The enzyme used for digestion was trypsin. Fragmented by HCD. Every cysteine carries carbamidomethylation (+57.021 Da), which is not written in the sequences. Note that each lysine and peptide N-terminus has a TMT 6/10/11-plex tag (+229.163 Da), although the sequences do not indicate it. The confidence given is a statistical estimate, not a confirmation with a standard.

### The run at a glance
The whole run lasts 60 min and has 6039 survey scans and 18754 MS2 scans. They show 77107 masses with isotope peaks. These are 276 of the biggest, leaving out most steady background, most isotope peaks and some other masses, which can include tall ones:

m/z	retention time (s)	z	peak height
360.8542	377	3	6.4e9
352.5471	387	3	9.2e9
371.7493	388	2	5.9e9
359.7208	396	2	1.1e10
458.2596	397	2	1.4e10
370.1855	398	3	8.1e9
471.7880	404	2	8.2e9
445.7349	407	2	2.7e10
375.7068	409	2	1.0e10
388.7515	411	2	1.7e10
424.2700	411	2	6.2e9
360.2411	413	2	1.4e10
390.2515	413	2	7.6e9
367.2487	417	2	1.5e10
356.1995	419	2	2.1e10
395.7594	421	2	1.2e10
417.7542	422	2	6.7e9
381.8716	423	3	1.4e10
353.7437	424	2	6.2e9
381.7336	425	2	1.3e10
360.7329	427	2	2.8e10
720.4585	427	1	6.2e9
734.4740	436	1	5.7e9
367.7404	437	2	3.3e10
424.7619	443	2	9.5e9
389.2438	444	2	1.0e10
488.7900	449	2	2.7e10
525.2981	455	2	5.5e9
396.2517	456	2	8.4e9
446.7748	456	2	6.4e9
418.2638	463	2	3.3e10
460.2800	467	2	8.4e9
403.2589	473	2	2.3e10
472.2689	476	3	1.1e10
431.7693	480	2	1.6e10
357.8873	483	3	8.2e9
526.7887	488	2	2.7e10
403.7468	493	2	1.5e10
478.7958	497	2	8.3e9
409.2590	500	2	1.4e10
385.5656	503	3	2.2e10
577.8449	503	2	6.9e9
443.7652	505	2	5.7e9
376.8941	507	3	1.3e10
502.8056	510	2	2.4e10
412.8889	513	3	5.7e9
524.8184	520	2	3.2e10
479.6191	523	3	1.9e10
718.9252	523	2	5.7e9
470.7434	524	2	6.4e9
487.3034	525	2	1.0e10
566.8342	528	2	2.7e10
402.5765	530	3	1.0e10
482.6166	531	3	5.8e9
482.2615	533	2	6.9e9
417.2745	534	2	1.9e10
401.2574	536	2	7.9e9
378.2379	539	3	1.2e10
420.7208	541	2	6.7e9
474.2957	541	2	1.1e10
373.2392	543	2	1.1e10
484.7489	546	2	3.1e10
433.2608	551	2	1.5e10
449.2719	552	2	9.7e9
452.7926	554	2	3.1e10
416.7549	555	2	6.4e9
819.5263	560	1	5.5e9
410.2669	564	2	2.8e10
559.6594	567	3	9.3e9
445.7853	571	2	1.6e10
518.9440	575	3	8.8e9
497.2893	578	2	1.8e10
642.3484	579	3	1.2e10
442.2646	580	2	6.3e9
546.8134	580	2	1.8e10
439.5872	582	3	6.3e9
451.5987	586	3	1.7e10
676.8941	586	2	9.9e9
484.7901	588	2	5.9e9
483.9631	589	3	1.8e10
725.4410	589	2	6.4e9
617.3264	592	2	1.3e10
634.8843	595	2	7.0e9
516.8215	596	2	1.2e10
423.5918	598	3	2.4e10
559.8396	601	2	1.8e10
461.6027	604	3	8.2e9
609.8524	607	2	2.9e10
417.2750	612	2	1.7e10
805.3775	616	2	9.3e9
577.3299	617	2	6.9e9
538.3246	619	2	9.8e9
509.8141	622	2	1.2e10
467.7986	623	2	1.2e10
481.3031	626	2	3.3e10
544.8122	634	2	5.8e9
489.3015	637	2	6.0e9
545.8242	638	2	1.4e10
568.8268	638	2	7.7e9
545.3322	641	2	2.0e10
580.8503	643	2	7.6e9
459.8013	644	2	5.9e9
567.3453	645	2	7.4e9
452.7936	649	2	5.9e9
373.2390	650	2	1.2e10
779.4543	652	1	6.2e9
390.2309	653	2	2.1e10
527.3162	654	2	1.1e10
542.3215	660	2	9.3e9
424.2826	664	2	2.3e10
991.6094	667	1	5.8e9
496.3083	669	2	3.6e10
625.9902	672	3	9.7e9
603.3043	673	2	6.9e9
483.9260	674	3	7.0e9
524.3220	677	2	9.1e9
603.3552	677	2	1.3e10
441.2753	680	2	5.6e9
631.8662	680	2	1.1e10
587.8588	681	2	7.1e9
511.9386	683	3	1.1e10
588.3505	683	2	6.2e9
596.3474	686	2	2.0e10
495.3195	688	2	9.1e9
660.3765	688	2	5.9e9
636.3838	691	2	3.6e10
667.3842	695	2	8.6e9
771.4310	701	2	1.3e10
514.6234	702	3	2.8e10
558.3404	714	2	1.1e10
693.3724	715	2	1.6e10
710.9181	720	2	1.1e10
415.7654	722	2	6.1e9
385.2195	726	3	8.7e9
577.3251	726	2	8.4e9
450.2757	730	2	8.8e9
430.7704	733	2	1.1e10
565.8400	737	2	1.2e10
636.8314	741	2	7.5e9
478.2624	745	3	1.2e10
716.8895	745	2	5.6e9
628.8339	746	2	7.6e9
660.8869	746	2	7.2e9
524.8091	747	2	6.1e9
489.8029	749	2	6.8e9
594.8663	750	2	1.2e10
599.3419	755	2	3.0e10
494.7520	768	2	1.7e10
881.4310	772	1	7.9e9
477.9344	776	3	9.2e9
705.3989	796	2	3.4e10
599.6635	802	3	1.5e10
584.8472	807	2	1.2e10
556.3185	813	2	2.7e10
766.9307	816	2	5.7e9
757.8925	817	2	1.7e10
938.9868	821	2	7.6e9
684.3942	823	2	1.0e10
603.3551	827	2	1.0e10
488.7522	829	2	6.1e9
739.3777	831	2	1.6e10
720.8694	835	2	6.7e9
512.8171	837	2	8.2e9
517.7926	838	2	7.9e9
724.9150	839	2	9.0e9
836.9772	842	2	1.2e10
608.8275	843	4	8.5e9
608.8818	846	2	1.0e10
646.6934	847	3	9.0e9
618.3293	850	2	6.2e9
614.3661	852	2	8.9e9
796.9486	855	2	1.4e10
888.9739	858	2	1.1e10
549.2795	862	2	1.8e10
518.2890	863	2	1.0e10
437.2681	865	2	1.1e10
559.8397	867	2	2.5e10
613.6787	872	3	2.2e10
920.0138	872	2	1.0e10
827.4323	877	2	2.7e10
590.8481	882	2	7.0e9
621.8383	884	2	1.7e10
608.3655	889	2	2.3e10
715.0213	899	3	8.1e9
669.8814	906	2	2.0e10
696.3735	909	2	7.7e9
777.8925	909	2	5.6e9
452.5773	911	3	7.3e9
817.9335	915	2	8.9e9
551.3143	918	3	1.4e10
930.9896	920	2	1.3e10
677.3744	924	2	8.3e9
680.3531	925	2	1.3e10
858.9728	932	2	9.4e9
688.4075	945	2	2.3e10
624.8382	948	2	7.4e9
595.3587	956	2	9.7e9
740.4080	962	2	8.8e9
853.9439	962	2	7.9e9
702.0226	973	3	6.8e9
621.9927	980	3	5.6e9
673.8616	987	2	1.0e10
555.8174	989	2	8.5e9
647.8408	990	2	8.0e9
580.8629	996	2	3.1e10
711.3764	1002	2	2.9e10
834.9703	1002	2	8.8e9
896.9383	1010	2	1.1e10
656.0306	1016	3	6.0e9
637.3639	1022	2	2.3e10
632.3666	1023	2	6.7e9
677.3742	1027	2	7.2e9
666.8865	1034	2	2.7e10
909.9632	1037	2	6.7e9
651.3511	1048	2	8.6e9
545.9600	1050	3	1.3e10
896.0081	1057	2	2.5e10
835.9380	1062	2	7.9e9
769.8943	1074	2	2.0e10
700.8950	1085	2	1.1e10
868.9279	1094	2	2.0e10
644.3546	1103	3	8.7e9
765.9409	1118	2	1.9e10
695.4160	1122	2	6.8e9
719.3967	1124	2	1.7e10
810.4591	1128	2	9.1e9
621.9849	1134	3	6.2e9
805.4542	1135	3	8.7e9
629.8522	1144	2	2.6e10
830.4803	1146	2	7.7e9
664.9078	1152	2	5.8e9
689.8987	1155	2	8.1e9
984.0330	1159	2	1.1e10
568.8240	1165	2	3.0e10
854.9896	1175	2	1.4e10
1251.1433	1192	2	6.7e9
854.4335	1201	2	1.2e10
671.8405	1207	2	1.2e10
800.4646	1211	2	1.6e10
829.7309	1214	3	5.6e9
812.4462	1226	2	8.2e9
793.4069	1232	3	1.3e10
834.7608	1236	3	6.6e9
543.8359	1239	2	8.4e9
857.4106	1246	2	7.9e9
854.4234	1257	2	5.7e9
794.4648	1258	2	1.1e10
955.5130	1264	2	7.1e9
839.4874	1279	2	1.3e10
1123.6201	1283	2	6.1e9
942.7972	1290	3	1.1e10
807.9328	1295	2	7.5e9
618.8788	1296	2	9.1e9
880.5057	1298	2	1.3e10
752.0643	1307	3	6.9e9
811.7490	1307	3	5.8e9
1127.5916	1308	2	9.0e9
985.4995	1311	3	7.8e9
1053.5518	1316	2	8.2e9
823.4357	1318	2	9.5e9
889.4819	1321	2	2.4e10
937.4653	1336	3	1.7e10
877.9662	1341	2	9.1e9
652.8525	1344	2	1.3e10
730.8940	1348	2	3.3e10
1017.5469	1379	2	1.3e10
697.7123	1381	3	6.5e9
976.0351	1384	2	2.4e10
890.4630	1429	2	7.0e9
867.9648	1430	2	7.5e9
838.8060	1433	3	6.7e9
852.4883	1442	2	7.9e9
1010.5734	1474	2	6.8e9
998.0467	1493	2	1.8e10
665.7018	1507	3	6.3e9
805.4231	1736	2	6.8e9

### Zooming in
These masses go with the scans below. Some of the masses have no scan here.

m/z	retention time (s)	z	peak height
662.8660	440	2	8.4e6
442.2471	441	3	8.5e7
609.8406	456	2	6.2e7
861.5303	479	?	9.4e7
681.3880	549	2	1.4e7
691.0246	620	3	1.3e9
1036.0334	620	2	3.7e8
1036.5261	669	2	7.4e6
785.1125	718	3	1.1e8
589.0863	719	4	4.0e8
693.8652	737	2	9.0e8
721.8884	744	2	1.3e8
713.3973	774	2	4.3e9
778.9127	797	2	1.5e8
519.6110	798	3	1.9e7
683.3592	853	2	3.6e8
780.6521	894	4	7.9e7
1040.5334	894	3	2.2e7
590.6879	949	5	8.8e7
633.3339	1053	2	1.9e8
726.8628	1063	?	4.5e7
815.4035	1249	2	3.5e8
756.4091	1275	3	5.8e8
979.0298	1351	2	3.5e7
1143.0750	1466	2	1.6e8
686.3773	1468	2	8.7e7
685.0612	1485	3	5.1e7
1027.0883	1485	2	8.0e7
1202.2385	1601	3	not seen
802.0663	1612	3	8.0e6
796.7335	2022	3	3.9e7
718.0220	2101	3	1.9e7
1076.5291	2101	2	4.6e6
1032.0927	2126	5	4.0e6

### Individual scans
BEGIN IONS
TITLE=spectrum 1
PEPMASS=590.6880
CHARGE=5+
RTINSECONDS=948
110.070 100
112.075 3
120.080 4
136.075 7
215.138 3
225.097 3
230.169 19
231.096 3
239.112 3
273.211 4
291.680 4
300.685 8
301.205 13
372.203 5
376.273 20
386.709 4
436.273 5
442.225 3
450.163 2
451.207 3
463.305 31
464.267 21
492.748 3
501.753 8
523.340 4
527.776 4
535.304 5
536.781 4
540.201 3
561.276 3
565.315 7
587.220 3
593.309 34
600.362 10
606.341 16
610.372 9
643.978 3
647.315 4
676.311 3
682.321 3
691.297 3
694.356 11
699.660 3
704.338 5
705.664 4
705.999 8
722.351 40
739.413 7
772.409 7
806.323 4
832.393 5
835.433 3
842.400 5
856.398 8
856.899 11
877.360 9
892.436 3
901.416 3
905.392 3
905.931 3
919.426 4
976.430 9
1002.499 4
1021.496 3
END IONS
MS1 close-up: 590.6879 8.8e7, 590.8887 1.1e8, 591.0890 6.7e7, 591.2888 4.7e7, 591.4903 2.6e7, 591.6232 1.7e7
Peptide call: AYEEIADEERFEVHTEGDHSK
Estimated probability: 99%
Ions assigned: 110.070 = imm(H), 722.351 = b4, 593.309 = b3, 463.305 = y2, 464.267 = b2, 376.273 = y1, 230.169 = intact tag, 301.205 = b1, 694.356 = a4, 856.899 = b12++ 13C, 600.362 = y3, 856.398 = b12++, 501.753 = y7++, 705.999 = y16+++ 13C, 300.685 = y3++, 565.315 = a3, 772.409 = y5, 136.075 = imm(Y), 704.338 = b4-H2O, 436.273 = a2, 1002.499 = y7, 120.080 = imm(F), 386.709 = y5++, 291.680 = y3-H2O++, 273.211 = a1, 705.664 = y16+++, 835.433 = b5, 492.748 = y7-H2O++, 561.276 = y8-H2O++, 231.096 = internal TE, 442.225 = y6-H2O++, 905.931 = b13++, 225.097 = internal HS, 239.112 = internal HT, 1021.496 = b7

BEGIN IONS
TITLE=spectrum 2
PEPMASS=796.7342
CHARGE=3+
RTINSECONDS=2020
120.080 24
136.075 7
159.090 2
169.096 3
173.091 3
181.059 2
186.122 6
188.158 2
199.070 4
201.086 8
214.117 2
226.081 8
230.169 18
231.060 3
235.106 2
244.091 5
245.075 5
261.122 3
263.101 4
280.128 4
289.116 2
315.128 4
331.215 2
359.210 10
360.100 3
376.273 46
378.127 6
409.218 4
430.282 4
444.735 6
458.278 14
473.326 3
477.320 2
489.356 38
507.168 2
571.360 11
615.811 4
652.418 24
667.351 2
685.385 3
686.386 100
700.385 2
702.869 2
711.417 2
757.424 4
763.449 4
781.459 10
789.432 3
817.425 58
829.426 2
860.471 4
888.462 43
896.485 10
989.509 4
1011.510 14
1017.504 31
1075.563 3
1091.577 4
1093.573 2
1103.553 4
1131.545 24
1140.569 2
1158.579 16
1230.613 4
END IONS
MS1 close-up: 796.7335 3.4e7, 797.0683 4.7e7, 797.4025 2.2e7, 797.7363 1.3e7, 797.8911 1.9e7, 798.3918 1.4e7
Peptide call: EVLDMAENVFDDEYLK
Estimated probability: 99%
Ions assigned: 686.386 = b4, 817.425 = b5, 376.273 = y1, 888.462 = b6, 489.356 = y2, 1017.504 = b7, 652.418 = y3, 120.080 = imm(F), 1131.545 = b8, 230.169 = intact tag, 1158.579 = y7, 458.278 = b2, 1011.510 = y6, 571.360 = b3, 781.459 = y4, 896.485 = y5, 359.210 = b1, 201.086 = internal AE, 226.081 = internal EN-H2O, 136.075 = imm(Y), 378.127 = internal FDD, 186.122 = internal NV-CO, 244.091 = internal EN, 245.075 = internal DE, 763.449 = y4-H2O, 1103.553 = a8, 989.509 = a7, 430.282 = a2, 860.471 = a6, 1230.613 = b9, 263.101 = internal FD, 315.128 = internal AEN, 173.091 = internal AE-CO, 789.432 = a5, 360.100 = internal DDE, 231.060 = internal DD, 331.215 = a1, 214.117 = internal NV, 235.106 = internal FD-CO, 1140.569 = y7-H2O, 507.168 = internal FDDE

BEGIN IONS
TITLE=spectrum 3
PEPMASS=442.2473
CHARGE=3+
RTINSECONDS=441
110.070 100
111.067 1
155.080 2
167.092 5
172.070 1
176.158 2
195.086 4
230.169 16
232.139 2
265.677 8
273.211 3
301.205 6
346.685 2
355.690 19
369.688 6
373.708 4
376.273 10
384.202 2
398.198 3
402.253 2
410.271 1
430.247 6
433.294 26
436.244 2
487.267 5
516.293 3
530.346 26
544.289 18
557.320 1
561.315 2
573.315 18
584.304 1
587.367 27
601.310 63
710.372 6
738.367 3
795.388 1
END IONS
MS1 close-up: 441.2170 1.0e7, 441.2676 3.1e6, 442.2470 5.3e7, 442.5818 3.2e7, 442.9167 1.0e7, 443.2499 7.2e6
Peptide call: AEGGGHGPGK
Estimated probability: 99%
Ions assigned: 110.070 = imm(H), 601.310 = b5, 587.367 = y4, 433.294 = y2, 530.346 = y3, 544.289 = b4, 573.315 = a5, 230.169 = intact tag, 376.273 = y1, 265.677 = y3++, 430.247 = b2, 301.205 = b1, 710.372 = a6, 369.688 = b6++, 167.092 = internal GH-CO, 487.267 = b3, 195.086 = internal GH, 516.293 = a4, 738.367 = b6, 273.211 = a1, 398.198 = b7++, 155.080 = internal GP, 436.244 = precursor-H2O+++, 402.253 = a2, 795.388 = b7, 172.070 = internal GGG

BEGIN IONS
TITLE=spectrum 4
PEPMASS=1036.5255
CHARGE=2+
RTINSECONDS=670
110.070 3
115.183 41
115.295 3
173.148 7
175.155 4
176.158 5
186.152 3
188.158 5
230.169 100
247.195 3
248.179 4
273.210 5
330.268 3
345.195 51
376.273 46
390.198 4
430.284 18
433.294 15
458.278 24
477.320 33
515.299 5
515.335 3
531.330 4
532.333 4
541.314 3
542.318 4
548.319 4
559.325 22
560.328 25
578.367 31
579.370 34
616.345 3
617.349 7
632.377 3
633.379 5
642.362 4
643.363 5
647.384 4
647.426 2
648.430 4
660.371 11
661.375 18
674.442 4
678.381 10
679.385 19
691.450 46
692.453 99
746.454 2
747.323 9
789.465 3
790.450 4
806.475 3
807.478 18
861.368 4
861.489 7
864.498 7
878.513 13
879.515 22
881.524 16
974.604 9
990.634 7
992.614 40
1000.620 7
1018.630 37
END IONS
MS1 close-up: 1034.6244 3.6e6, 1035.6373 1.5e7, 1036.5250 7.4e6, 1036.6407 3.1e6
Peptide call: CQGGN[Deamidated]NAGHTVVVDGK
Estimated probability: 45%
Close rivals: CQ[Deamidated]GGNNAGHTVVVDGK (35%)
These differ only in where the modification sits.
Ions assigned, assuming the first: 230.169 = intact tag, 376.273 = y1, 433.294 = y2, 747.323 = b5, 390.198 = b1, 542.318 = y8++, 861.368 = b6, 548.319 = y3, 647.384 = y4, 110.070 = imm(H), 746.454 = y5

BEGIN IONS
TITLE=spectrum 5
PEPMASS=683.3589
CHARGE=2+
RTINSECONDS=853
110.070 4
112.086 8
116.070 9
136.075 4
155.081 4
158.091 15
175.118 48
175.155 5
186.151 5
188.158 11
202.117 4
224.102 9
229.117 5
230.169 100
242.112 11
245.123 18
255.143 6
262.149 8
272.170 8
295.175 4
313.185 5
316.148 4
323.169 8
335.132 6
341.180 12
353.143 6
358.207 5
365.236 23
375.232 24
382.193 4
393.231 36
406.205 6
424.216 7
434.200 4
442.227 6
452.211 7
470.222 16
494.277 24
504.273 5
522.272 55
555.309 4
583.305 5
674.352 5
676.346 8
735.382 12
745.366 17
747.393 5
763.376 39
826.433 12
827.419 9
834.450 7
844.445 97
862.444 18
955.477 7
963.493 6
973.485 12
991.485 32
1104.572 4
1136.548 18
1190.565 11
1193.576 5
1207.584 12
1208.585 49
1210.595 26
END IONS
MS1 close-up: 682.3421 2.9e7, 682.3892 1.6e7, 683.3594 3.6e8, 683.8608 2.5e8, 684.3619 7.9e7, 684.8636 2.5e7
Peptide call: YEPGSVELSR
Estimated probability: 99%
Ions assigned: 230.169 = intact tag, 844.445 = y8, 522.272 = b2, 175.118 = y1, 763.376 = b5, 393.231 = b1, 991.485 = b7, 494.277 = a2, 375.232 = y3, 365.236 = a1, 245.123 = y2-NH3, 862.444 = b6, 745.366 = b5-H2O, 470.222 = internal PGSVE, 158.091 = y1-NH3, 973.485 = y9, 735.382 = a5, 341.180 = internal PGSV, 826.433 = y8-H2O, 242.112 = internal PGS, 827.419 = y8-NH3, 224.102 = internal PGS-H2O, 676.346 = b4, 112.086 = imm(R-NH3), 262.149 = y2, 834.450 = a6, 955.477 = y9-H2O, 963.493 = a7, 674.352 = precursor-H2O++, 229.117 = internal VE, 358.207 = y3-NH3, 747.393 = y7, 504.273 = y4, 583.305 = internal PGSVEL, 136.075 = imm(Y), 1104.572 = b8, 316.148 = internal SVE, 155.081 = internal PG

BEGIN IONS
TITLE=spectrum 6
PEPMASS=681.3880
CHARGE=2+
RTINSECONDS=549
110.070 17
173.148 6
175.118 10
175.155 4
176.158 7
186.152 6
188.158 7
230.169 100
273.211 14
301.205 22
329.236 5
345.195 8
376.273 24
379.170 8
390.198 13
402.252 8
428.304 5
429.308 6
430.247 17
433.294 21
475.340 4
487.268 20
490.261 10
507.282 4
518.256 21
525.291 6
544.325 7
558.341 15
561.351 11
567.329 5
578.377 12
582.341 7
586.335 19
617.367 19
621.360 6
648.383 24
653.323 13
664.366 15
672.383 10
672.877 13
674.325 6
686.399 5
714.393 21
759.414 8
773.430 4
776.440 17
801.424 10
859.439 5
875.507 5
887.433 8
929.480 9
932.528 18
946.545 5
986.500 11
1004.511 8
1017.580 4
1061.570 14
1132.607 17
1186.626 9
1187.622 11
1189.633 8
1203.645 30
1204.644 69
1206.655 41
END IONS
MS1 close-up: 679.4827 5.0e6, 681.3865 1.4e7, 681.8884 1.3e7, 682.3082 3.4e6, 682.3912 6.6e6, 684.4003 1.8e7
Peptide call: AEGVQSQGK
Estimated probability: 99%
Ions assigned: 230.169 = intact tag, 648.383 = y4, 376.273 = y1, 301.205 = b1, 433.294 = y2, 714.393 = b5, 487.268 = b3, 586.335 = b4, 932.528 = y7, 776.440 = y5, 430.247 = b2, 558.341 = a4, 273.211 = a1, 1061.570 = y8, 672.877 = precursor-NH3++, 986.500 = b8, 561.351 = y3, 672.383 = precursor-H2O++, 801.424 = b6, 929.480 = b7, 402.252 = a2, 759.414 = y5-NH3, 544.325 = y3-NH3, 875.507 = y6, 686.399 = a5, 773.430 = a6

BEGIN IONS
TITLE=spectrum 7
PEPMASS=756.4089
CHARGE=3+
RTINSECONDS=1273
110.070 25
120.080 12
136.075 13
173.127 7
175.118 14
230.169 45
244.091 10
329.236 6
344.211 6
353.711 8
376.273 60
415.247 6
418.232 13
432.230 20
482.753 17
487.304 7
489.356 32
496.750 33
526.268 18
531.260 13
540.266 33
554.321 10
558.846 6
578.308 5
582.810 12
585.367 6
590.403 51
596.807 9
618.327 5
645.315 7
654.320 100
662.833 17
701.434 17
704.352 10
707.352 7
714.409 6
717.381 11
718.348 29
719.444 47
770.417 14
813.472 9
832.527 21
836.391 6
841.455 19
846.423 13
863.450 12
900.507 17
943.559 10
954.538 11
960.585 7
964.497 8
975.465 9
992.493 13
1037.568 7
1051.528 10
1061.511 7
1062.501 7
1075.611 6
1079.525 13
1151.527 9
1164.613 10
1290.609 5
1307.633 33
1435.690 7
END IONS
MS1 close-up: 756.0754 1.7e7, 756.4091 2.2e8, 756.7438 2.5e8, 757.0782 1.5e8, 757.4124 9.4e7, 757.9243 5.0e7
Peptide call: VTGPEGALFEHSVETPLVR
Estimated probability: 90%
Ions assigned: 230.169 = intact tag, 110.070 = imm(H), 841.455 = b7, 900.507 = y8, 770.417 = b6, 175.118 = y1, 120.080 = imm(F), 954.538 = b8, 813.472 = y7, 487.304 = b3, 1037.568 = y9, 585.367 = y5, 714.409 = y6, 329.236 = b1

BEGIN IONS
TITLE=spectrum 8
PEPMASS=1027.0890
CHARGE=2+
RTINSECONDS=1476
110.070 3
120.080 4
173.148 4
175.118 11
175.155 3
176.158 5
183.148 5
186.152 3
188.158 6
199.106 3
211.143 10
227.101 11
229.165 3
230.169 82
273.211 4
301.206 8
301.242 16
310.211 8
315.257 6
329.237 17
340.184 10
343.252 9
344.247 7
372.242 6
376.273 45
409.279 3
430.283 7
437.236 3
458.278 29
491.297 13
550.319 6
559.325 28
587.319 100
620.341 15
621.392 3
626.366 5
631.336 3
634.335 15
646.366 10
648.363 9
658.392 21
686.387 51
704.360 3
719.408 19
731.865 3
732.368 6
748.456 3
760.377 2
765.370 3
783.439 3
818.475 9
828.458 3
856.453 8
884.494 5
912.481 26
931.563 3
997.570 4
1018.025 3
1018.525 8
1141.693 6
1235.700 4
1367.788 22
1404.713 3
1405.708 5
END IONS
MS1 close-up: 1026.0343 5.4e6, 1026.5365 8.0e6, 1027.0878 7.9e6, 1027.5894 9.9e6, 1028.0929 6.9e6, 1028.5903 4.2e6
Peptide call: VEEVPELPLVVEDK
Estimated probability: 99%
Ions assigned: 587.319 = b3, 230.169 = intact tag, 686.387 = b4, 376.273 = y1, 458.278 = b2, 559.325 = a3, 912.481 = b6, 1367.788 = y10, 658.392 = a4, 719.408 = y4, 329.237 = b1, 301.242 = a1, 620.341 = y3, 491.297 = y2, 227.101 = internal PE, 340.184 = internal PEL, 211.143 = internal LP, 818.475 = y5, 310.211 = internal PLV, 430.283 = a2, 1141.693 = y8, 550.319 = internal PELPL, 183.148 = internal LP-CO, 1235.700 = b9, 783.439 = b5, 409.279 = internal PLVV, 199.106 = internal PE-CO, 931.563 = y6, 437.236 = internal PELP

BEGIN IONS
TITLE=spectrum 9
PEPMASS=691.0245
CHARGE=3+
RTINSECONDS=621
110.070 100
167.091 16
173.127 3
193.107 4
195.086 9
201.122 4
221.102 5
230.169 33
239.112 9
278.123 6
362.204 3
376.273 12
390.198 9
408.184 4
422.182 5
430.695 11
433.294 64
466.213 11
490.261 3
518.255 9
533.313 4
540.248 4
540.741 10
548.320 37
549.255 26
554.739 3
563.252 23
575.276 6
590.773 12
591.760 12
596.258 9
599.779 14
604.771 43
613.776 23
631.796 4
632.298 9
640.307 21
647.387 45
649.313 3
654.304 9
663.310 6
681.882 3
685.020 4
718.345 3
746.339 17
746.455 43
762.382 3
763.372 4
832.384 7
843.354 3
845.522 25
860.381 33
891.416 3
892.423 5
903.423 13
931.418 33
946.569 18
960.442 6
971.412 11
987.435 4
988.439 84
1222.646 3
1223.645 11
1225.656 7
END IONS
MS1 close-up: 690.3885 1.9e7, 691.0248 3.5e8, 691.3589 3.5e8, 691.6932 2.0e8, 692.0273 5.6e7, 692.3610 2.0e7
Peptide call: CQGGNNAGHTVVVDGK
Estimated probability: 99%
Ions assigned: 110.070 = imm(H), 988.439 = b8, 433.294 = y2, 647.387 = y4, 604.771 = b10-H2O++, 746.455 = y5, 548.320 = y3, 860.381 = b6, 931.418 = b7, 230.169 = intact tag, 845.522 = y6, 563.252 = b9++, 613.776 = b10++, 946.569 = y7, 746.339 = b5, 167.091 = internal GH-CO, 903.423 = a7, 376.273 = y1, 971.412 = b8-NH3, 195.086 = internal GH, 390.198 = b1, 518.255 = b2, 654.304 = b11-H2O++, 632.298 = b4, 239.112 = internal HT, 832.384 = a6, 960.442 = a8, 575.276 = b3, 663.310 = b11++, 221.102 = internal HT-H2O, 685.020 = precursor-H2O+++, 201.122 = internal TV, 533.313 = y8-H2O++, 362.204 = a1, 718.345 = a5, 762.382 = b13++, 490.261 = a2, 843.354 = b6-NH3, 173.127 = internal TV-CO, 554.739 = b9-NH3++

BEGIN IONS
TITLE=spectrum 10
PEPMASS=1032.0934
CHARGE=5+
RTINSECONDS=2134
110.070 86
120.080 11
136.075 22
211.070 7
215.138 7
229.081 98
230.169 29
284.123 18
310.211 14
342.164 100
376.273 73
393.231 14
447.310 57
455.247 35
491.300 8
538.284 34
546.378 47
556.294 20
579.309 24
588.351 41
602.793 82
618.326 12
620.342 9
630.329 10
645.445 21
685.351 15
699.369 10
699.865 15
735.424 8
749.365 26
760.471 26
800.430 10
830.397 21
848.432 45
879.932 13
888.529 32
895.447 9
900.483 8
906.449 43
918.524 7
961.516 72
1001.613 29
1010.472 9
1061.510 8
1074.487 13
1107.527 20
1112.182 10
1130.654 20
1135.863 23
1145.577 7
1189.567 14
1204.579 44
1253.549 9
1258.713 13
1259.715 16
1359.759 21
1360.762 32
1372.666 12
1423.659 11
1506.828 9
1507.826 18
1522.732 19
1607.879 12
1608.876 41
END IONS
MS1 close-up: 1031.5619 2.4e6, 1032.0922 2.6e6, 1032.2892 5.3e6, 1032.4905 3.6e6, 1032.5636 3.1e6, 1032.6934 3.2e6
Peptide call: YWPTEPGEYAVHVICDDEDIRDSPFIAHIQPAPPDCFPDK with an M+1 precursor
Estimated probability: 98%
Ions assigned: 110.070 = imm(H), 602.793 = y8++, 376.273 = y1, 1204.579 = y8, 906.449 = b5, 588.351 = y3, 230.169 = intact tag, 579.309 = b2, 1135.863 = b27+++, 136.075 = imm(Y), 830.397 = b12++, 1107.527 = y7, 1522.732 = b11, 284.123 = internal EPG, 393.231 = b1, 1189.567 = b8, 879.932 = b13++, 1074.487 = b25+++, 1372.666 = y10, 120.080 = imm(F), 1423.659 = b10, 1112.182 = b26+++, 1253.549 = b19++, 895.447 = y5, 1010.472 = y6, 735.424 = y4, 491.300 = y2

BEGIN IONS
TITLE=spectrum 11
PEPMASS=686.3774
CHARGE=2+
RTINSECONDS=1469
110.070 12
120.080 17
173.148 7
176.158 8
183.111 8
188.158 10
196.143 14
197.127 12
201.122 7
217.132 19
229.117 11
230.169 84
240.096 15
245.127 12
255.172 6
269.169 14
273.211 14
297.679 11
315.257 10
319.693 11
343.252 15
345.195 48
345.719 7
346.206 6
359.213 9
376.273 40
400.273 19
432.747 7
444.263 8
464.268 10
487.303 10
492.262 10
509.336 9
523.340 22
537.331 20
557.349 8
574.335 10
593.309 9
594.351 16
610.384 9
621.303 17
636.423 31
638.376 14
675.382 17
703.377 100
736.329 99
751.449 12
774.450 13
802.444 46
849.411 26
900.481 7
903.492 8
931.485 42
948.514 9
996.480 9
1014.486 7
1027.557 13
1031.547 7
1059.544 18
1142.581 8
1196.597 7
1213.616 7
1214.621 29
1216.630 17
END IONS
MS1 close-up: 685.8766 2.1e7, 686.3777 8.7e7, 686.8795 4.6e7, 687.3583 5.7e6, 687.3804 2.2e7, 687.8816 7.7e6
Peptide call: DFEDLFK
Estimated probability: 99%
Ions assigned: 736.329 = b4, 230.169 = intact tag, 345.195 = b1, 376.273 = y1, 636.423 = y3, 849.411 = b5, 523.340 = y2, 120.080 = imm(F), 621.303 = b3, 1027.557 = y6, 751.449 = y4, 464.268 = a2, 492.262 = b2, 593.309 = a3, 996.480 = b6

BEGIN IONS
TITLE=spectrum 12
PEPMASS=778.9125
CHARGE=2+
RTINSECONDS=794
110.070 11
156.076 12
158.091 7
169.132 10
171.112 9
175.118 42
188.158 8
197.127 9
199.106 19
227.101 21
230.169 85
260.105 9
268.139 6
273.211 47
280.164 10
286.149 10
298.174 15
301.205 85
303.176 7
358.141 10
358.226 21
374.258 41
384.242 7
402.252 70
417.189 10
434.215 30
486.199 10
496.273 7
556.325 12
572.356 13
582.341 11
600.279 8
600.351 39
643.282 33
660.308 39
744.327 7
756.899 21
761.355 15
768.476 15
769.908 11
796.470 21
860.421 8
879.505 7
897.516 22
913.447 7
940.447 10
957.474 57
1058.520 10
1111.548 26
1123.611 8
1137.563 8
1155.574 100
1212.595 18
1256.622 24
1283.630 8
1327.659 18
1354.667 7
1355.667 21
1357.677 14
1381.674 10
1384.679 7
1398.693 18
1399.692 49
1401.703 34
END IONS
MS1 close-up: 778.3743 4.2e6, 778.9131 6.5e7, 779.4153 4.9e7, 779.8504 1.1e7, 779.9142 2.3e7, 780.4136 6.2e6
Peptide call: ATPTPVTPEMQR
Estimated probability: 99%
Ions assigned: 1155.574 = y10, 230.169 = intact tag, 301.205 = b1, 402.252 = b2, 957.474 = y8, 273.211 = a1, 175.118 = y1, 374.258 = a2, 600.351 = b4, 660.308 = y5, 643.282 = y5-NH3, 434.215 = y3, 1256.622 = y11, 897.516 = b7, 796.470 = b6, 227.101 = internal PE, 199.106 = internal TP, 298.174 = internal TPV, 768.476 = a6, 761.355 = y6, 572.356 = a4, 769.908 = precursor-H2O++, 582.341 = b4-H2O, 417.189 = y3-NH3, 280.164 = internal TPV-H2O, 169.132 = internal PV-CO, 1058.520 = y9, 286.149 = y2-NH3, 358.141 = internal PEM, 940.447 = y8-NH3, 486.199 = internal PEMQ, 260.105 = internal MQ, 171.112 = internal TP-CO, 197.127 = internal PV, 1123.611 = b9, 1137.563 = y10-H2O, 860.421 = y7, 384.242 = b2-H2O, 744.327 = y6-NH3, 879.505 = b7-H2O, 496.273 = internal PTPVT, 158.091 = y1-NH3, 303.176 = y2

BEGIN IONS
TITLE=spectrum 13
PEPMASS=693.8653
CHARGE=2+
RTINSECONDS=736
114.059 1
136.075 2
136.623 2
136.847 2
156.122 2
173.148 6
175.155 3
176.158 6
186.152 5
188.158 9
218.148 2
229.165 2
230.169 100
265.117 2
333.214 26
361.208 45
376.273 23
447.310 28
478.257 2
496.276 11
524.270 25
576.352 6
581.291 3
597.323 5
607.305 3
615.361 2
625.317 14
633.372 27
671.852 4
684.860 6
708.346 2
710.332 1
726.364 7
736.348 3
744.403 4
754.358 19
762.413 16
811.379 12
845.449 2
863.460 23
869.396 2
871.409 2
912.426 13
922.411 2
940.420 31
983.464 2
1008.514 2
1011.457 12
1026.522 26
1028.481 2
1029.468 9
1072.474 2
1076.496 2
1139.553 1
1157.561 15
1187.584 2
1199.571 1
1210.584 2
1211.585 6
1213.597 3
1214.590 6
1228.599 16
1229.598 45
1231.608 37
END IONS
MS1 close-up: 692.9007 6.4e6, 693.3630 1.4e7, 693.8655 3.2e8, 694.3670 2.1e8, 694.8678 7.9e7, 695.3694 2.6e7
Peptide call: MYTEGEAK
Estimated probability: 99%
Ions assigned: 230.169 = intact tag, 361.208 = b1, 940.420 = b6, 447.310 = y2, 633.372 = y4, 333.214 = a1, 1026.522 = y7, 524.270 = b2, 863.460 = y6, 376.273 = y1, 754.358 = b4, 762.413 = y5, 625.317 = b3, 912.426 = a6, 811.379 = b5, 1011.457 = b7, 496.276 = a2, 726.364 = a4, 576.352 = y3, 684.860 = precursor-H2O++, 597.323 = a3, 744.403 = y5-H2O, 607.305 = b3-H2O, 736.348 = b4-H2O, 983.464 = a7, 1008.514 = y7-H2O, 136.075 = imm(Y), 845.449 = y6-H2O, 265.117 = internal YT, 615.361 = y4-H2O, 922.411 = b6-H2O

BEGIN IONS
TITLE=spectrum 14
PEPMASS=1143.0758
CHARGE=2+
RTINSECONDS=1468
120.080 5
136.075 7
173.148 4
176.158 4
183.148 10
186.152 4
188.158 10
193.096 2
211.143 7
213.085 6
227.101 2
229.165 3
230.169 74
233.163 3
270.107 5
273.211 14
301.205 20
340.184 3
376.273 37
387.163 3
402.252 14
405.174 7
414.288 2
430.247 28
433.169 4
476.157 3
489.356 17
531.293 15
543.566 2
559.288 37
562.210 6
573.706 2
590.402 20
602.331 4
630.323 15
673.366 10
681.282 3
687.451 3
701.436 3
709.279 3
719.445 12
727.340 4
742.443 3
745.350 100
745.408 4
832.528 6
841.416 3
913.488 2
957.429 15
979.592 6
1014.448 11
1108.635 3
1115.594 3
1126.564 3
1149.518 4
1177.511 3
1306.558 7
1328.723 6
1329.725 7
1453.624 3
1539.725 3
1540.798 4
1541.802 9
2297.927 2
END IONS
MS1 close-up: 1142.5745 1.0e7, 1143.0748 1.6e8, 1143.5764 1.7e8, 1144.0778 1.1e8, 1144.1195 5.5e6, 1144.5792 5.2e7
Peptide call: AEEADPDGYEFLETLK
Estimated probability: 99%
Ions assigned: 745.350 = b5, 230.169 = intact tag, 376.273 = y1, 559.288 = b3, 430.247 = b2, 301.205 = b1, 590.402 = y3, 489.356 = y2, 630.323 = b4, 957.429 = b7, 531.293 = a3, 273.211 = a1, 402.252 = a2, 719.445 = y4, 1014.448 = b8, 136.075 = imm(Y), 1306.558 = b10, 1329.725 = y9 13C, 979.592 = y6, 562.210 = internal PDGYE, 832.528 = y5, 213.085 = internal DP, 1328.723 = y9, 120.080 = imm(F), 270.107 = internal PDG, 727.340 = b5-H2O, 602.331 = a4, 1540.798 = y11, 1149.518 = a9, 433.169 = internal PDGY, 1177.511 = b9, 1108.635 = y7, 709.279 = internal PDGYEF, 1453.624 = b11, 701.436 = y4-H2O

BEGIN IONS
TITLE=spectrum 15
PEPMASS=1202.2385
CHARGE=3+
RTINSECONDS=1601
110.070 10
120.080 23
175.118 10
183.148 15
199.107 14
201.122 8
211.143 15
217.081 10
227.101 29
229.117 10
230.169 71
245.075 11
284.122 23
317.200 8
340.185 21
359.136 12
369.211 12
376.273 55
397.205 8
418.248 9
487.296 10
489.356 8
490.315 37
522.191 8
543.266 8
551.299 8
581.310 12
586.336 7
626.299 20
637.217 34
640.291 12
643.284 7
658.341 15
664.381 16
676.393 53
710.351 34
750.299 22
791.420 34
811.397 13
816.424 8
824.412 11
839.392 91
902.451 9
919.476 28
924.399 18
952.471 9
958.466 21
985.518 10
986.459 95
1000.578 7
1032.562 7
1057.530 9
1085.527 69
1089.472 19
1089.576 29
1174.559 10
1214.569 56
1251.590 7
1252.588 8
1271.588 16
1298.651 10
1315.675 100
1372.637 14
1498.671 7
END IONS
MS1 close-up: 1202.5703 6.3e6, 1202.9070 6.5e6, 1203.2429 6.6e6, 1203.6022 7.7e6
Peptide call: STYEEFVEGTGSLDEDTSLPEGLQDWNK
Estimated probability: 99%
Ions assigned: 1315.675 = y9, 986.459 = b6, 839.392 = b5, 230.169 = intact tag, 1085.527 = b7, 1214.569 = b8, 376.273 = y1, 676.393 = y3, 490.315 = y2, 710.351 = b4, 791.420 = y4, 227.101 = internal PE, 1089.576 = y7, 919.476 = y5, 120.080 = imm(F), 284.122 = internal PEG, 958.466 = a6, 340.185 = internal LPE, 1271.588 = b9, 658.341 = y9++, 211.143 = internal LP, 183.148 = internal LP-CO, 1372.637 = b10, 199.107 = internal PE-CO, 811.397 = a5, 581.310 = b3, 640.291 = internal PEGLQD, 245.075 = internal DE, 217.081 = internal DT, 229.117 = internal VE, 1298.651 = y9-NH3, 1057.530 = a7, 418.248 = b2, 902.451 = y5-NH3, 397.205 = internal LPEG, 317.200 = b1, 201.122 = internal SL, 1498.671 = b12-H2O, 1251.590 = y21-H2O++, 1032.562 = y6

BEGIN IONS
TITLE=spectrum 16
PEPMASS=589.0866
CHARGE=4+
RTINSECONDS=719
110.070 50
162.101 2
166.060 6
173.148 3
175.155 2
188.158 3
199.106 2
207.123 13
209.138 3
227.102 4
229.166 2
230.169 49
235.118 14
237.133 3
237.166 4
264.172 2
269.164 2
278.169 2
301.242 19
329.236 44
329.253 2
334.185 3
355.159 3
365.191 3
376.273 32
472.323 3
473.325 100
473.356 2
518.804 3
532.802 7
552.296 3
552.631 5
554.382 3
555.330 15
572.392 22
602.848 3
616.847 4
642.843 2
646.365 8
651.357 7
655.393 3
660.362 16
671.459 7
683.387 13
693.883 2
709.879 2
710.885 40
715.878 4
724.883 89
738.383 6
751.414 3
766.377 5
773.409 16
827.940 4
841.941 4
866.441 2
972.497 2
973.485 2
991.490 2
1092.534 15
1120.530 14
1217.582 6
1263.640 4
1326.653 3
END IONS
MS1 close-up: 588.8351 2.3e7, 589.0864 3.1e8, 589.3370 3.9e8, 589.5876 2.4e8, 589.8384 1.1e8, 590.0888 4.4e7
Peptide call: VPEQPQRPASEPHVVPK
Estimated probability: 99%
Ions assigned: 473.325 = y2, 724.883 = b11++, 110.070 = imm(H), 230.169 = intact tag, 329.236 = b1, 376.273 = y1, 572.392 = y3, 301.242 = a1, 773.409 = b12++, 660.362 = b10++, 555.330 = b3, 235.118 = internal PH, 207.123 = internal PH-CO, 683.387 = b4, 532.802 = b7++, 651.357 = b10-H2O++, 671.459 = y4, 616.847 = b9++, 237.166 = y2++, 227.102 = internal PE, 715.878 = b11-H2O++, 841.941 = b13++, 237.133 = internal HV, 209.138 = internal HV-CO, 334.185 = internal PHV, 655.393 = a4, 355.159 = internal PEQ, 554.382 = y3-H2O, 199.106 = internal PE-CO

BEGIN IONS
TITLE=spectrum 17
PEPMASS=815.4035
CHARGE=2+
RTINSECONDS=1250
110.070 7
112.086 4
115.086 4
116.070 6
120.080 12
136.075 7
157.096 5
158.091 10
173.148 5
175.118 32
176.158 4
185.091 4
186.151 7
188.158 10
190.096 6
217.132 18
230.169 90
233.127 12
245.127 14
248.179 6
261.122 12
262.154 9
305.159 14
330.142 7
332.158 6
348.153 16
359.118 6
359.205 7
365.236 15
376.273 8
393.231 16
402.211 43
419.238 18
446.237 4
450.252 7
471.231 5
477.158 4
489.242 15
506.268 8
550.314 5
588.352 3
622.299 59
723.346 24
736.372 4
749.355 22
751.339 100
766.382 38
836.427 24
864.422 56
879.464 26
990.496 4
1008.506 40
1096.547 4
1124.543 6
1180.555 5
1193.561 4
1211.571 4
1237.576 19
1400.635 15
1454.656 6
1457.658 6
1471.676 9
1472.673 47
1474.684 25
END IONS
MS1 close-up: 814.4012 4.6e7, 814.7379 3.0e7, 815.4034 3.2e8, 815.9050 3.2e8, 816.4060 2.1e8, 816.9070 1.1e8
Peptide call: YGGDEIPYSPFR
Estimated probability: 99%
Ions assigned: 751.339 = b5, 230.169 = intact tag, 622.299 = b4, 864.422 = b6, 402.211 = y3-NH3, 1008.506 = y8, 766.382 = y6, 175.118 = y1, 879.464 = y7, 836.427 = a6, 723.346 = a5, 749.355 = y6-NH3, 1237.576 = y11, 419.238 = y3, 217.132 = internal PF-CO, 393.231 = b1, 348.153 = internal PYS, 365.236 = a1, 489.242 = y4-NH3, 245.127 = internal PF, 305.159 = y2-NH3, 233.127 = internal PY-CO, 120.080 = imm(F), 261.122 = internal PY, 158.091 = y1-NH3, 506.268 = y4, 136.075 = imm(Y), 450.252 = b2, 330.142 = internal PYS-H2O, 359.118 = internal GGDE, 332.158 = internal SPF, 1124.543 = b8, 1180.555 = y10, 157.096 = internal SP-CO, 1096.547 = a8, 185.091 = internal SP, 990.496 = y8-H2O, 112.086 = imm(R-NH3), 1193.561 = b9-H2O, 1211.571 = b9

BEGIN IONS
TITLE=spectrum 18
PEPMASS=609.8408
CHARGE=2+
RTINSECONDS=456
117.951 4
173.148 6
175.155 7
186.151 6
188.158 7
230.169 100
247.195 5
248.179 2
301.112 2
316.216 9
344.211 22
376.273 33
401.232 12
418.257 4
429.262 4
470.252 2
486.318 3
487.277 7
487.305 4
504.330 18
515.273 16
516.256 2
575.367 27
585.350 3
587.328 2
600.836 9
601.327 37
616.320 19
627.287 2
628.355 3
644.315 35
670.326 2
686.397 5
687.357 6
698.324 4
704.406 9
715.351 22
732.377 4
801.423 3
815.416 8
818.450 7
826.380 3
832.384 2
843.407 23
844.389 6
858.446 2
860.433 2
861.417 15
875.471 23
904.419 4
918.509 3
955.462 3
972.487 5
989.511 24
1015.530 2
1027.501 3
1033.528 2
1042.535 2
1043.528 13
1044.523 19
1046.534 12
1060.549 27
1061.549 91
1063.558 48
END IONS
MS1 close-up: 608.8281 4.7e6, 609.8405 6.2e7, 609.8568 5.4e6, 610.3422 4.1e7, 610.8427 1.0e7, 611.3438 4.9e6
Peptide call: NGNEAQK
Estimated probability: 99%
Ions assigned: 230.169 = intact tag, 601.327 = precursor-NH3++, 644.315 = b4, 376.273 = y1, 575.367 = y3, 843.407 = b6, 875.471 = y6, 344.211 = b1, 715.351 = b5, 616.320 = a4, 504.330 = y2, 515.273 = b3, 401.232 = b2, 704.406 = y4, 316.216 = a1, 600.836 = precursor-H2O++, 815.416 = a6, 487.277 = a3, 818.450 = y5, 687.357 = a5, 686.397 = y4-H2O, 698.324 = b5-NH3, 487.305 = y2-NH3, 826.380 = b6-NH3, 801.423 = y5-NH3, 486.318 = y2-H2O, 301.112 = internal GNE, 627.287 = b4-NH3, 858.446 = y6-NH3

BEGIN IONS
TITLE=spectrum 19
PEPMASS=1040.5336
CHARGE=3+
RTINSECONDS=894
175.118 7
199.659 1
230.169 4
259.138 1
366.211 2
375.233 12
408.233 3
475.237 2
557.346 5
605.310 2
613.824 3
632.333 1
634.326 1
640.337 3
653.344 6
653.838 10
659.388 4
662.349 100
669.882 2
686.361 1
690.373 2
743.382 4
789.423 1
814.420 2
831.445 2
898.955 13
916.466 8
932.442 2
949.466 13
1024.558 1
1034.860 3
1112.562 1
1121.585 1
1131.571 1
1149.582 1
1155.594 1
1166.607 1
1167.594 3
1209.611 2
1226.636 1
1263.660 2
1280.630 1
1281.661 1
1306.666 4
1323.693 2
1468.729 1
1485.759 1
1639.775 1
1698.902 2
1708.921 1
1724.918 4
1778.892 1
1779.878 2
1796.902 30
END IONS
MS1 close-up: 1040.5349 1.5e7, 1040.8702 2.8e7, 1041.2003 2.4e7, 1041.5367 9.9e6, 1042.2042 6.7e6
Peptide call: ASEASRPIMAQNPVDPPGRPEVTDVTR
Estimated probability: 90%
Ions assigned: 662.349 = y12++, 1796.902 = b15, 898.955 = b15++, 375.233 = y3, 653.838 = y12-NH3++, 916.466 = y8, 175.118 = y1, 653.344 = y12-H2O++, 1306.666 = y12-NH3, 743.382 = b12++, 230.169 = intact tag, 1034.860 = precursor-NH3+++, 408.233 = internal PPGR, 613.824 = y11++, 1323.693 = y12, 1779.878 = b15-NH3, 814.420 = b6-NH3, 690.373 = y6, 1209.611 = y11-NH3, 831.445 = b6, 605.310 = y11-NH3++, 634.326 = internal PPGRPE, 1024.558 = b8-NH3, 259.138 = y2-NH3, 686.361 = b11++, 1468.729 = b12-NH3, 1485.759 = b12, 1112.562 = y10-NH3, 1155.594 = b9-NH3, 1226.636 = y11, 1778.892 = b15-H2O

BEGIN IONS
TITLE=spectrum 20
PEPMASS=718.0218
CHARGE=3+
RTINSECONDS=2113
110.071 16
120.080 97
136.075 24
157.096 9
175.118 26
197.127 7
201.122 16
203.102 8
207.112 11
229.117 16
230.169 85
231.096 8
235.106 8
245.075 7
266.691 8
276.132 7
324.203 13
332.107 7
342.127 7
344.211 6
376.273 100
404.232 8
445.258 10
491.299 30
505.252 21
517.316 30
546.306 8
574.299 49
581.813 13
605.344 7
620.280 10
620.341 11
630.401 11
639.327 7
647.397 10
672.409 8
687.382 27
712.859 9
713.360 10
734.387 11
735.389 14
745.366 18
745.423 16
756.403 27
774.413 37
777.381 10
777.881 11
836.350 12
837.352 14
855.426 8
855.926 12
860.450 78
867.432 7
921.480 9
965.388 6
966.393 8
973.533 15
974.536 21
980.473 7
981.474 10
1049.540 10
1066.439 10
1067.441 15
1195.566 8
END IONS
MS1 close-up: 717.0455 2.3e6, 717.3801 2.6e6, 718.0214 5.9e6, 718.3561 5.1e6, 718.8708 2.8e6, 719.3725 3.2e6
Peptide call: SSLLDDLLTESEDMAQR
Estimated probability: 99%
Ions assigned: 230.169 = intact tag, 860.450 = b6, 517.316 = b3, 175.118 = y1, 505.252 = y4, 745.423 = b5, 973.533 = b7, 836.350 = y7, 630.401 = b4, 620.280 = y5, 1066.439 = y9, 404.232 = b2, 332.107 = internal SED, 965.388 = y8

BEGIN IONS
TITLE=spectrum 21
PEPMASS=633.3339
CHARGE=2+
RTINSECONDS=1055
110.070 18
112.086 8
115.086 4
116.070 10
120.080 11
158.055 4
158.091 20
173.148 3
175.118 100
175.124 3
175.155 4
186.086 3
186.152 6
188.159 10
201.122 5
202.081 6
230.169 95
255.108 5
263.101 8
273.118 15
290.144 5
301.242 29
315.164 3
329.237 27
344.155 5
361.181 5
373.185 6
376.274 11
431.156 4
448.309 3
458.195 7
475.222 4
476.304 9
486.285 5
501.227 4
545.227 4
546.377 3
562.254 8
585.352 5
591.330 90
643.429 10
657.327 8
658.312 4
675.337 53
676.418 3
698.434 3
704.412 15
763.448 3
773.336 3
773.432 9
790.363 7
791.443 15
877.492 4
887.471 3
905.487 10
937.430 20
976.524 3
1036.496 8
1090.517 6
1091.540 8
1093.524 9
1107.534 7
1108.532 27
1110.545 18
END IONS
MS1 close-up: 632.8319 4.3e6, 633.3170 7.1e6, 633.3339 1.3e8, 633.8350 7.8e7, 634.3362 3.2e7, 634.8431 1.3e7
Peptide call: VFDISNADR
Estimated probability: 99%
Ions assigned: 175.118 = y1, 230.169 = intact tag, 591.330 = b3, 675.337 = y6, 301.242 = a1, 329.237 = b1, 158.091 = y1-NH3, 937.430 = y8, 704.412 = b4, 791.443 = b5, 273.118 = y2-NH3, 120.080 = imm(F), 905.487 = b6, 476.304 = b2, 773.432 = b5-H2O, 562.254 = y5, 1091.540 = b8, 657.327 = y6-H2O, 112.086 = imm(R-NH3), 263.101 = internal FD, 458.195 = y4-NH3, 790.363 = y7, 202.081 = internal SN, 201.122 = internal IS, 344.155 = y3-NH3, 361.181 = y3, 290.144 = y2, 475.222 = y4, 658.312 = y6-NH3, 545.227 = y5-NH3, 877.492 = a6, 315.164 = internal ISN, 676.418 = a4, 448.309 = a2, 887.471 = b6-H2O, 763.448 = a5, 773.336 = y7-NH3, 186.086 = internal NA, 976.524 = b7

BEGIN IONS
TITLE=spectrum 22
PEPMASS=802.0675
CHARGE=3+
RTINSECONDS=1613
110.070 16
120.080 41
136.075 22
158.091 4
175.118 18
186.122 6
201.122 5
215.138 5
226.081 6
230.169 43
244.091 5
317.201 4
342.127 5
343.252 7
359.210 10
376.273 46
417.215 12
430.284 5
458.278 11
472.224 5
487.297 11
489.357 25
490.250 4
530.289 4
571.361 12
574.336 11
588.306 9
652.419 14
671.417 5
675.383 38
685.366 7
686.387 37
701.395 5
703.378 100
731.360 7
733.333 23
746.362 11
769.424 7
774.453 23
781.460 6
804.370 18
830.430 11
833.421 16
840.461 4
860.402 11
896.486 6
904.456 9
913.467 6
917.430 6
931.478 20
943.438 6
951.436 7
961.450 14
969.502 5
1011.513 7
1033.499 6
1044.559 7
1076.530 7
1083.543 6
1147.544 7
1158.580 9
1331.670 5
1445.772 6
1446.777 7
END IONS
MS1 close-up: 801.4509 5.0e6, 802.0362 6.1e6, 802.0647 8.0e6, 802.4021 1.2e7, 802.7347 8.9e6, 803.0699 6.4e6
Compared with scan 2, this peptide measures about 16.00 Da heavier. Recurring here: that scan's b4, y1, y2, y3, y4, y5, y6 and y7. Moved by the same mass: that scan's b5 to 833.421, b6 to 904.456, b7 to 1033.499, b8 to 1147.544.
Peptide call: EVLDM[Oxidation]AENVFDDEYLK
Estimated probability: 99%
Ions assigned: 376.273 = y1, 230.169 = intact tag, 120.080 = imm(F), 686.387 = b4, 489.357 = y2, 136.075 = imm(Y), 833.421 = b5, 652.419 = y3, 571.361 = b3, 458.278 = b2, 359.210 = b1, 904.456 = b6, 1158.580 = y7, 769.424 = b5-CH4SO, 1011.513 = y6, 1147.544 = b8, 781.460 = y4, 896.486 = y5, 1083.543 = b8-CH4SO, 1033.499 = b7, 430.284 = a2, 969.502 = b7-CH4SO, 840.461 = b6-CH4SO

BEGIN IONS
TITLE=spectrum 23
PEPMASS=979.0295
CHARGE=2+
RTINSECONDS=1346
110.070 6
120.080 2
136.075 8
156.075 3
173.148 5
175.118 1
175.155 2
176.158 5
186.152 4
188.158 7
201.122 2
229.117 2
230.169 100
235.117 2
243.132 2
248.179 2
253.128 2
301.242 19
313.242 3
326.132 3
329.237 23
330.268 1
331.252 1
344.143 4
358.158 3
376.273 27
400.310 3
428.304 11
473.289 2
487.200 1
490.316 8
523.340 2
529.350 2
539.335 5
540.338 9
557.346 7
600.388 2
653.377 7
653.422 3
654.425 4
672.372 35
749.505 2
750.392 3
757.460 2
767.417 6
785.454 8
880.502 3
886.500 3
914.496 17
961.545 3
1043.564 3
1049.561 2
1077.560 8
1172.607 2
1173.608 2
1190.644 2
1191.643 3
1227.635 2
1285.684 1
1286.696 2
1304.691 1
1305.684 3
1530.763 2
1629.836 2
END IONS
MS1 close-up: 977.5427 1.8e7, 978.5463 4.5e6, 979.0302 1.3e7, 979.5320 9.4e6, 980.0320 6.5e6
Peptide call: VVEDIEYLNYNK
Estimated probability: 99%
Ions assigned: 230.169 = intact tag, 672.372 = b4, 376.273 = y1, 329.237 = b1, 301.242 = a1, 914.496 = b6, 428.304 = b2, 490.316 = y2, 136.075 = imm(Y), 785.454 = b5, 1077.560 = b7, 557.346 = b3, 653.377 = y3, 767.417 = y4, 539.335 = b3-H2O, 344.143 = internal VED, 400.310 = a2, 750.392 = y4-NH3, 880.502 = y5, 1043.564 = y6, 326.132 = internal VED-H2O, 886.500 = a6, 358.158 = internal EDI, 473.289 = y2-NH3, 1049.561 = a7, 229.117 = internal VE, 1286.696 = y8 13C, 1190.644 = b8, 1173.608 = y7 13C, 1172.607 = y7, 201.122 = internal VE-CO, 757.460 = a5, 529.350 = a3, 243.132 = internal IE, 1285.684 = y8, 1304.691 = b9, 487.200 = internal EDIE

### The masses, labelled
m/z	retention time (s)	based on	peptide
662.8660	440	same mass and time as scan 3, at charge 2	AEGGGHGPGK
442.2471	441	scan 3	AEGGGHGPGK
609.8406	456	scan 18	NGNEAQK
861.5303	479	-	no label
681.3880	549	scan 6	AEGVQSQGK
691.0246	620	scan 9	CQGGNNAGHTVVVDGK
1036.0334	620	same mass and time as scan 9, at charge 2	CQGGNNAGHTVVVDGK
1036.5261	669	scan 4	CQGGN[Deamidated]NAGHTVVVDGK (only a guess)
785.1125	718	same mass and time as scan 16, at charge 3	VPEQPQRPASEPHVVPK
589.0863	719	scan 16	VPEQPQRPASEPHVVPK
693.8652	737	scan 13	MYTEGEAK
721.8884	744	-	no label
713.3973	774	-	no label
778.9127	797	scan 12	ATPTPVTPEMQR
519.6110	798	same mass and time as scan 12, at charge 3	ATPTPVTPEMQR
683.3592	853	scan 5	YEPGSVELSR
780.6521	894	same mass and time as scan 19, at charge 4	ASEASRPIMAQNPVDPPGRPEVTDVTR
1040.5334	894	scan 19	ASEASRPIMAQNPVDPPGRPEVTDVTR
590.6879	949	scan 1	AYEEIADEERFEVHTEGDHSK
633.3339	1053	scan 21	VFDISNADR
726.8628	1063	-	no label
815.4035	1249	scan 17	YGGDEIPYSPFR
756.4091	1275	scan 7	VTGPEGALFEHSVETPLVR
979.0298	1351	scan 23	VVEDIEYLNYNK
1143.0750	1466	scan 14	AEEADPDGYEFLETLK
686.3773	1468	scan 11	DFEDLFK
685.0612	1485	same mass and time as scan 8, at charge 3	VEEVPELPLVVEDK
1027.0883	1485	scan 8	VEEVPELPLVVEDK
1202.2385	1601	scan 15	STYEEFVEGTGSLDEDTSLPEGLQDWNK
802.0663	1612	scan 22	EVLDM[Oxidation]AENVFDDEYLK
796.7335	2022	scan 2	EVLDMAENVFDDEYLK
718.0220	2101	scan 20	SSLLDDLLTESEDMAQR
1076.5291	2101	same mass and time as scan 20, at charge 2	SSLLDDLLTESEDMAQR
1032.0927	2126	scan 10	YWPTEPGEYAVHVICDDEDIRDSPFIAHIQPAPPDCFPDK with an M+1 precursor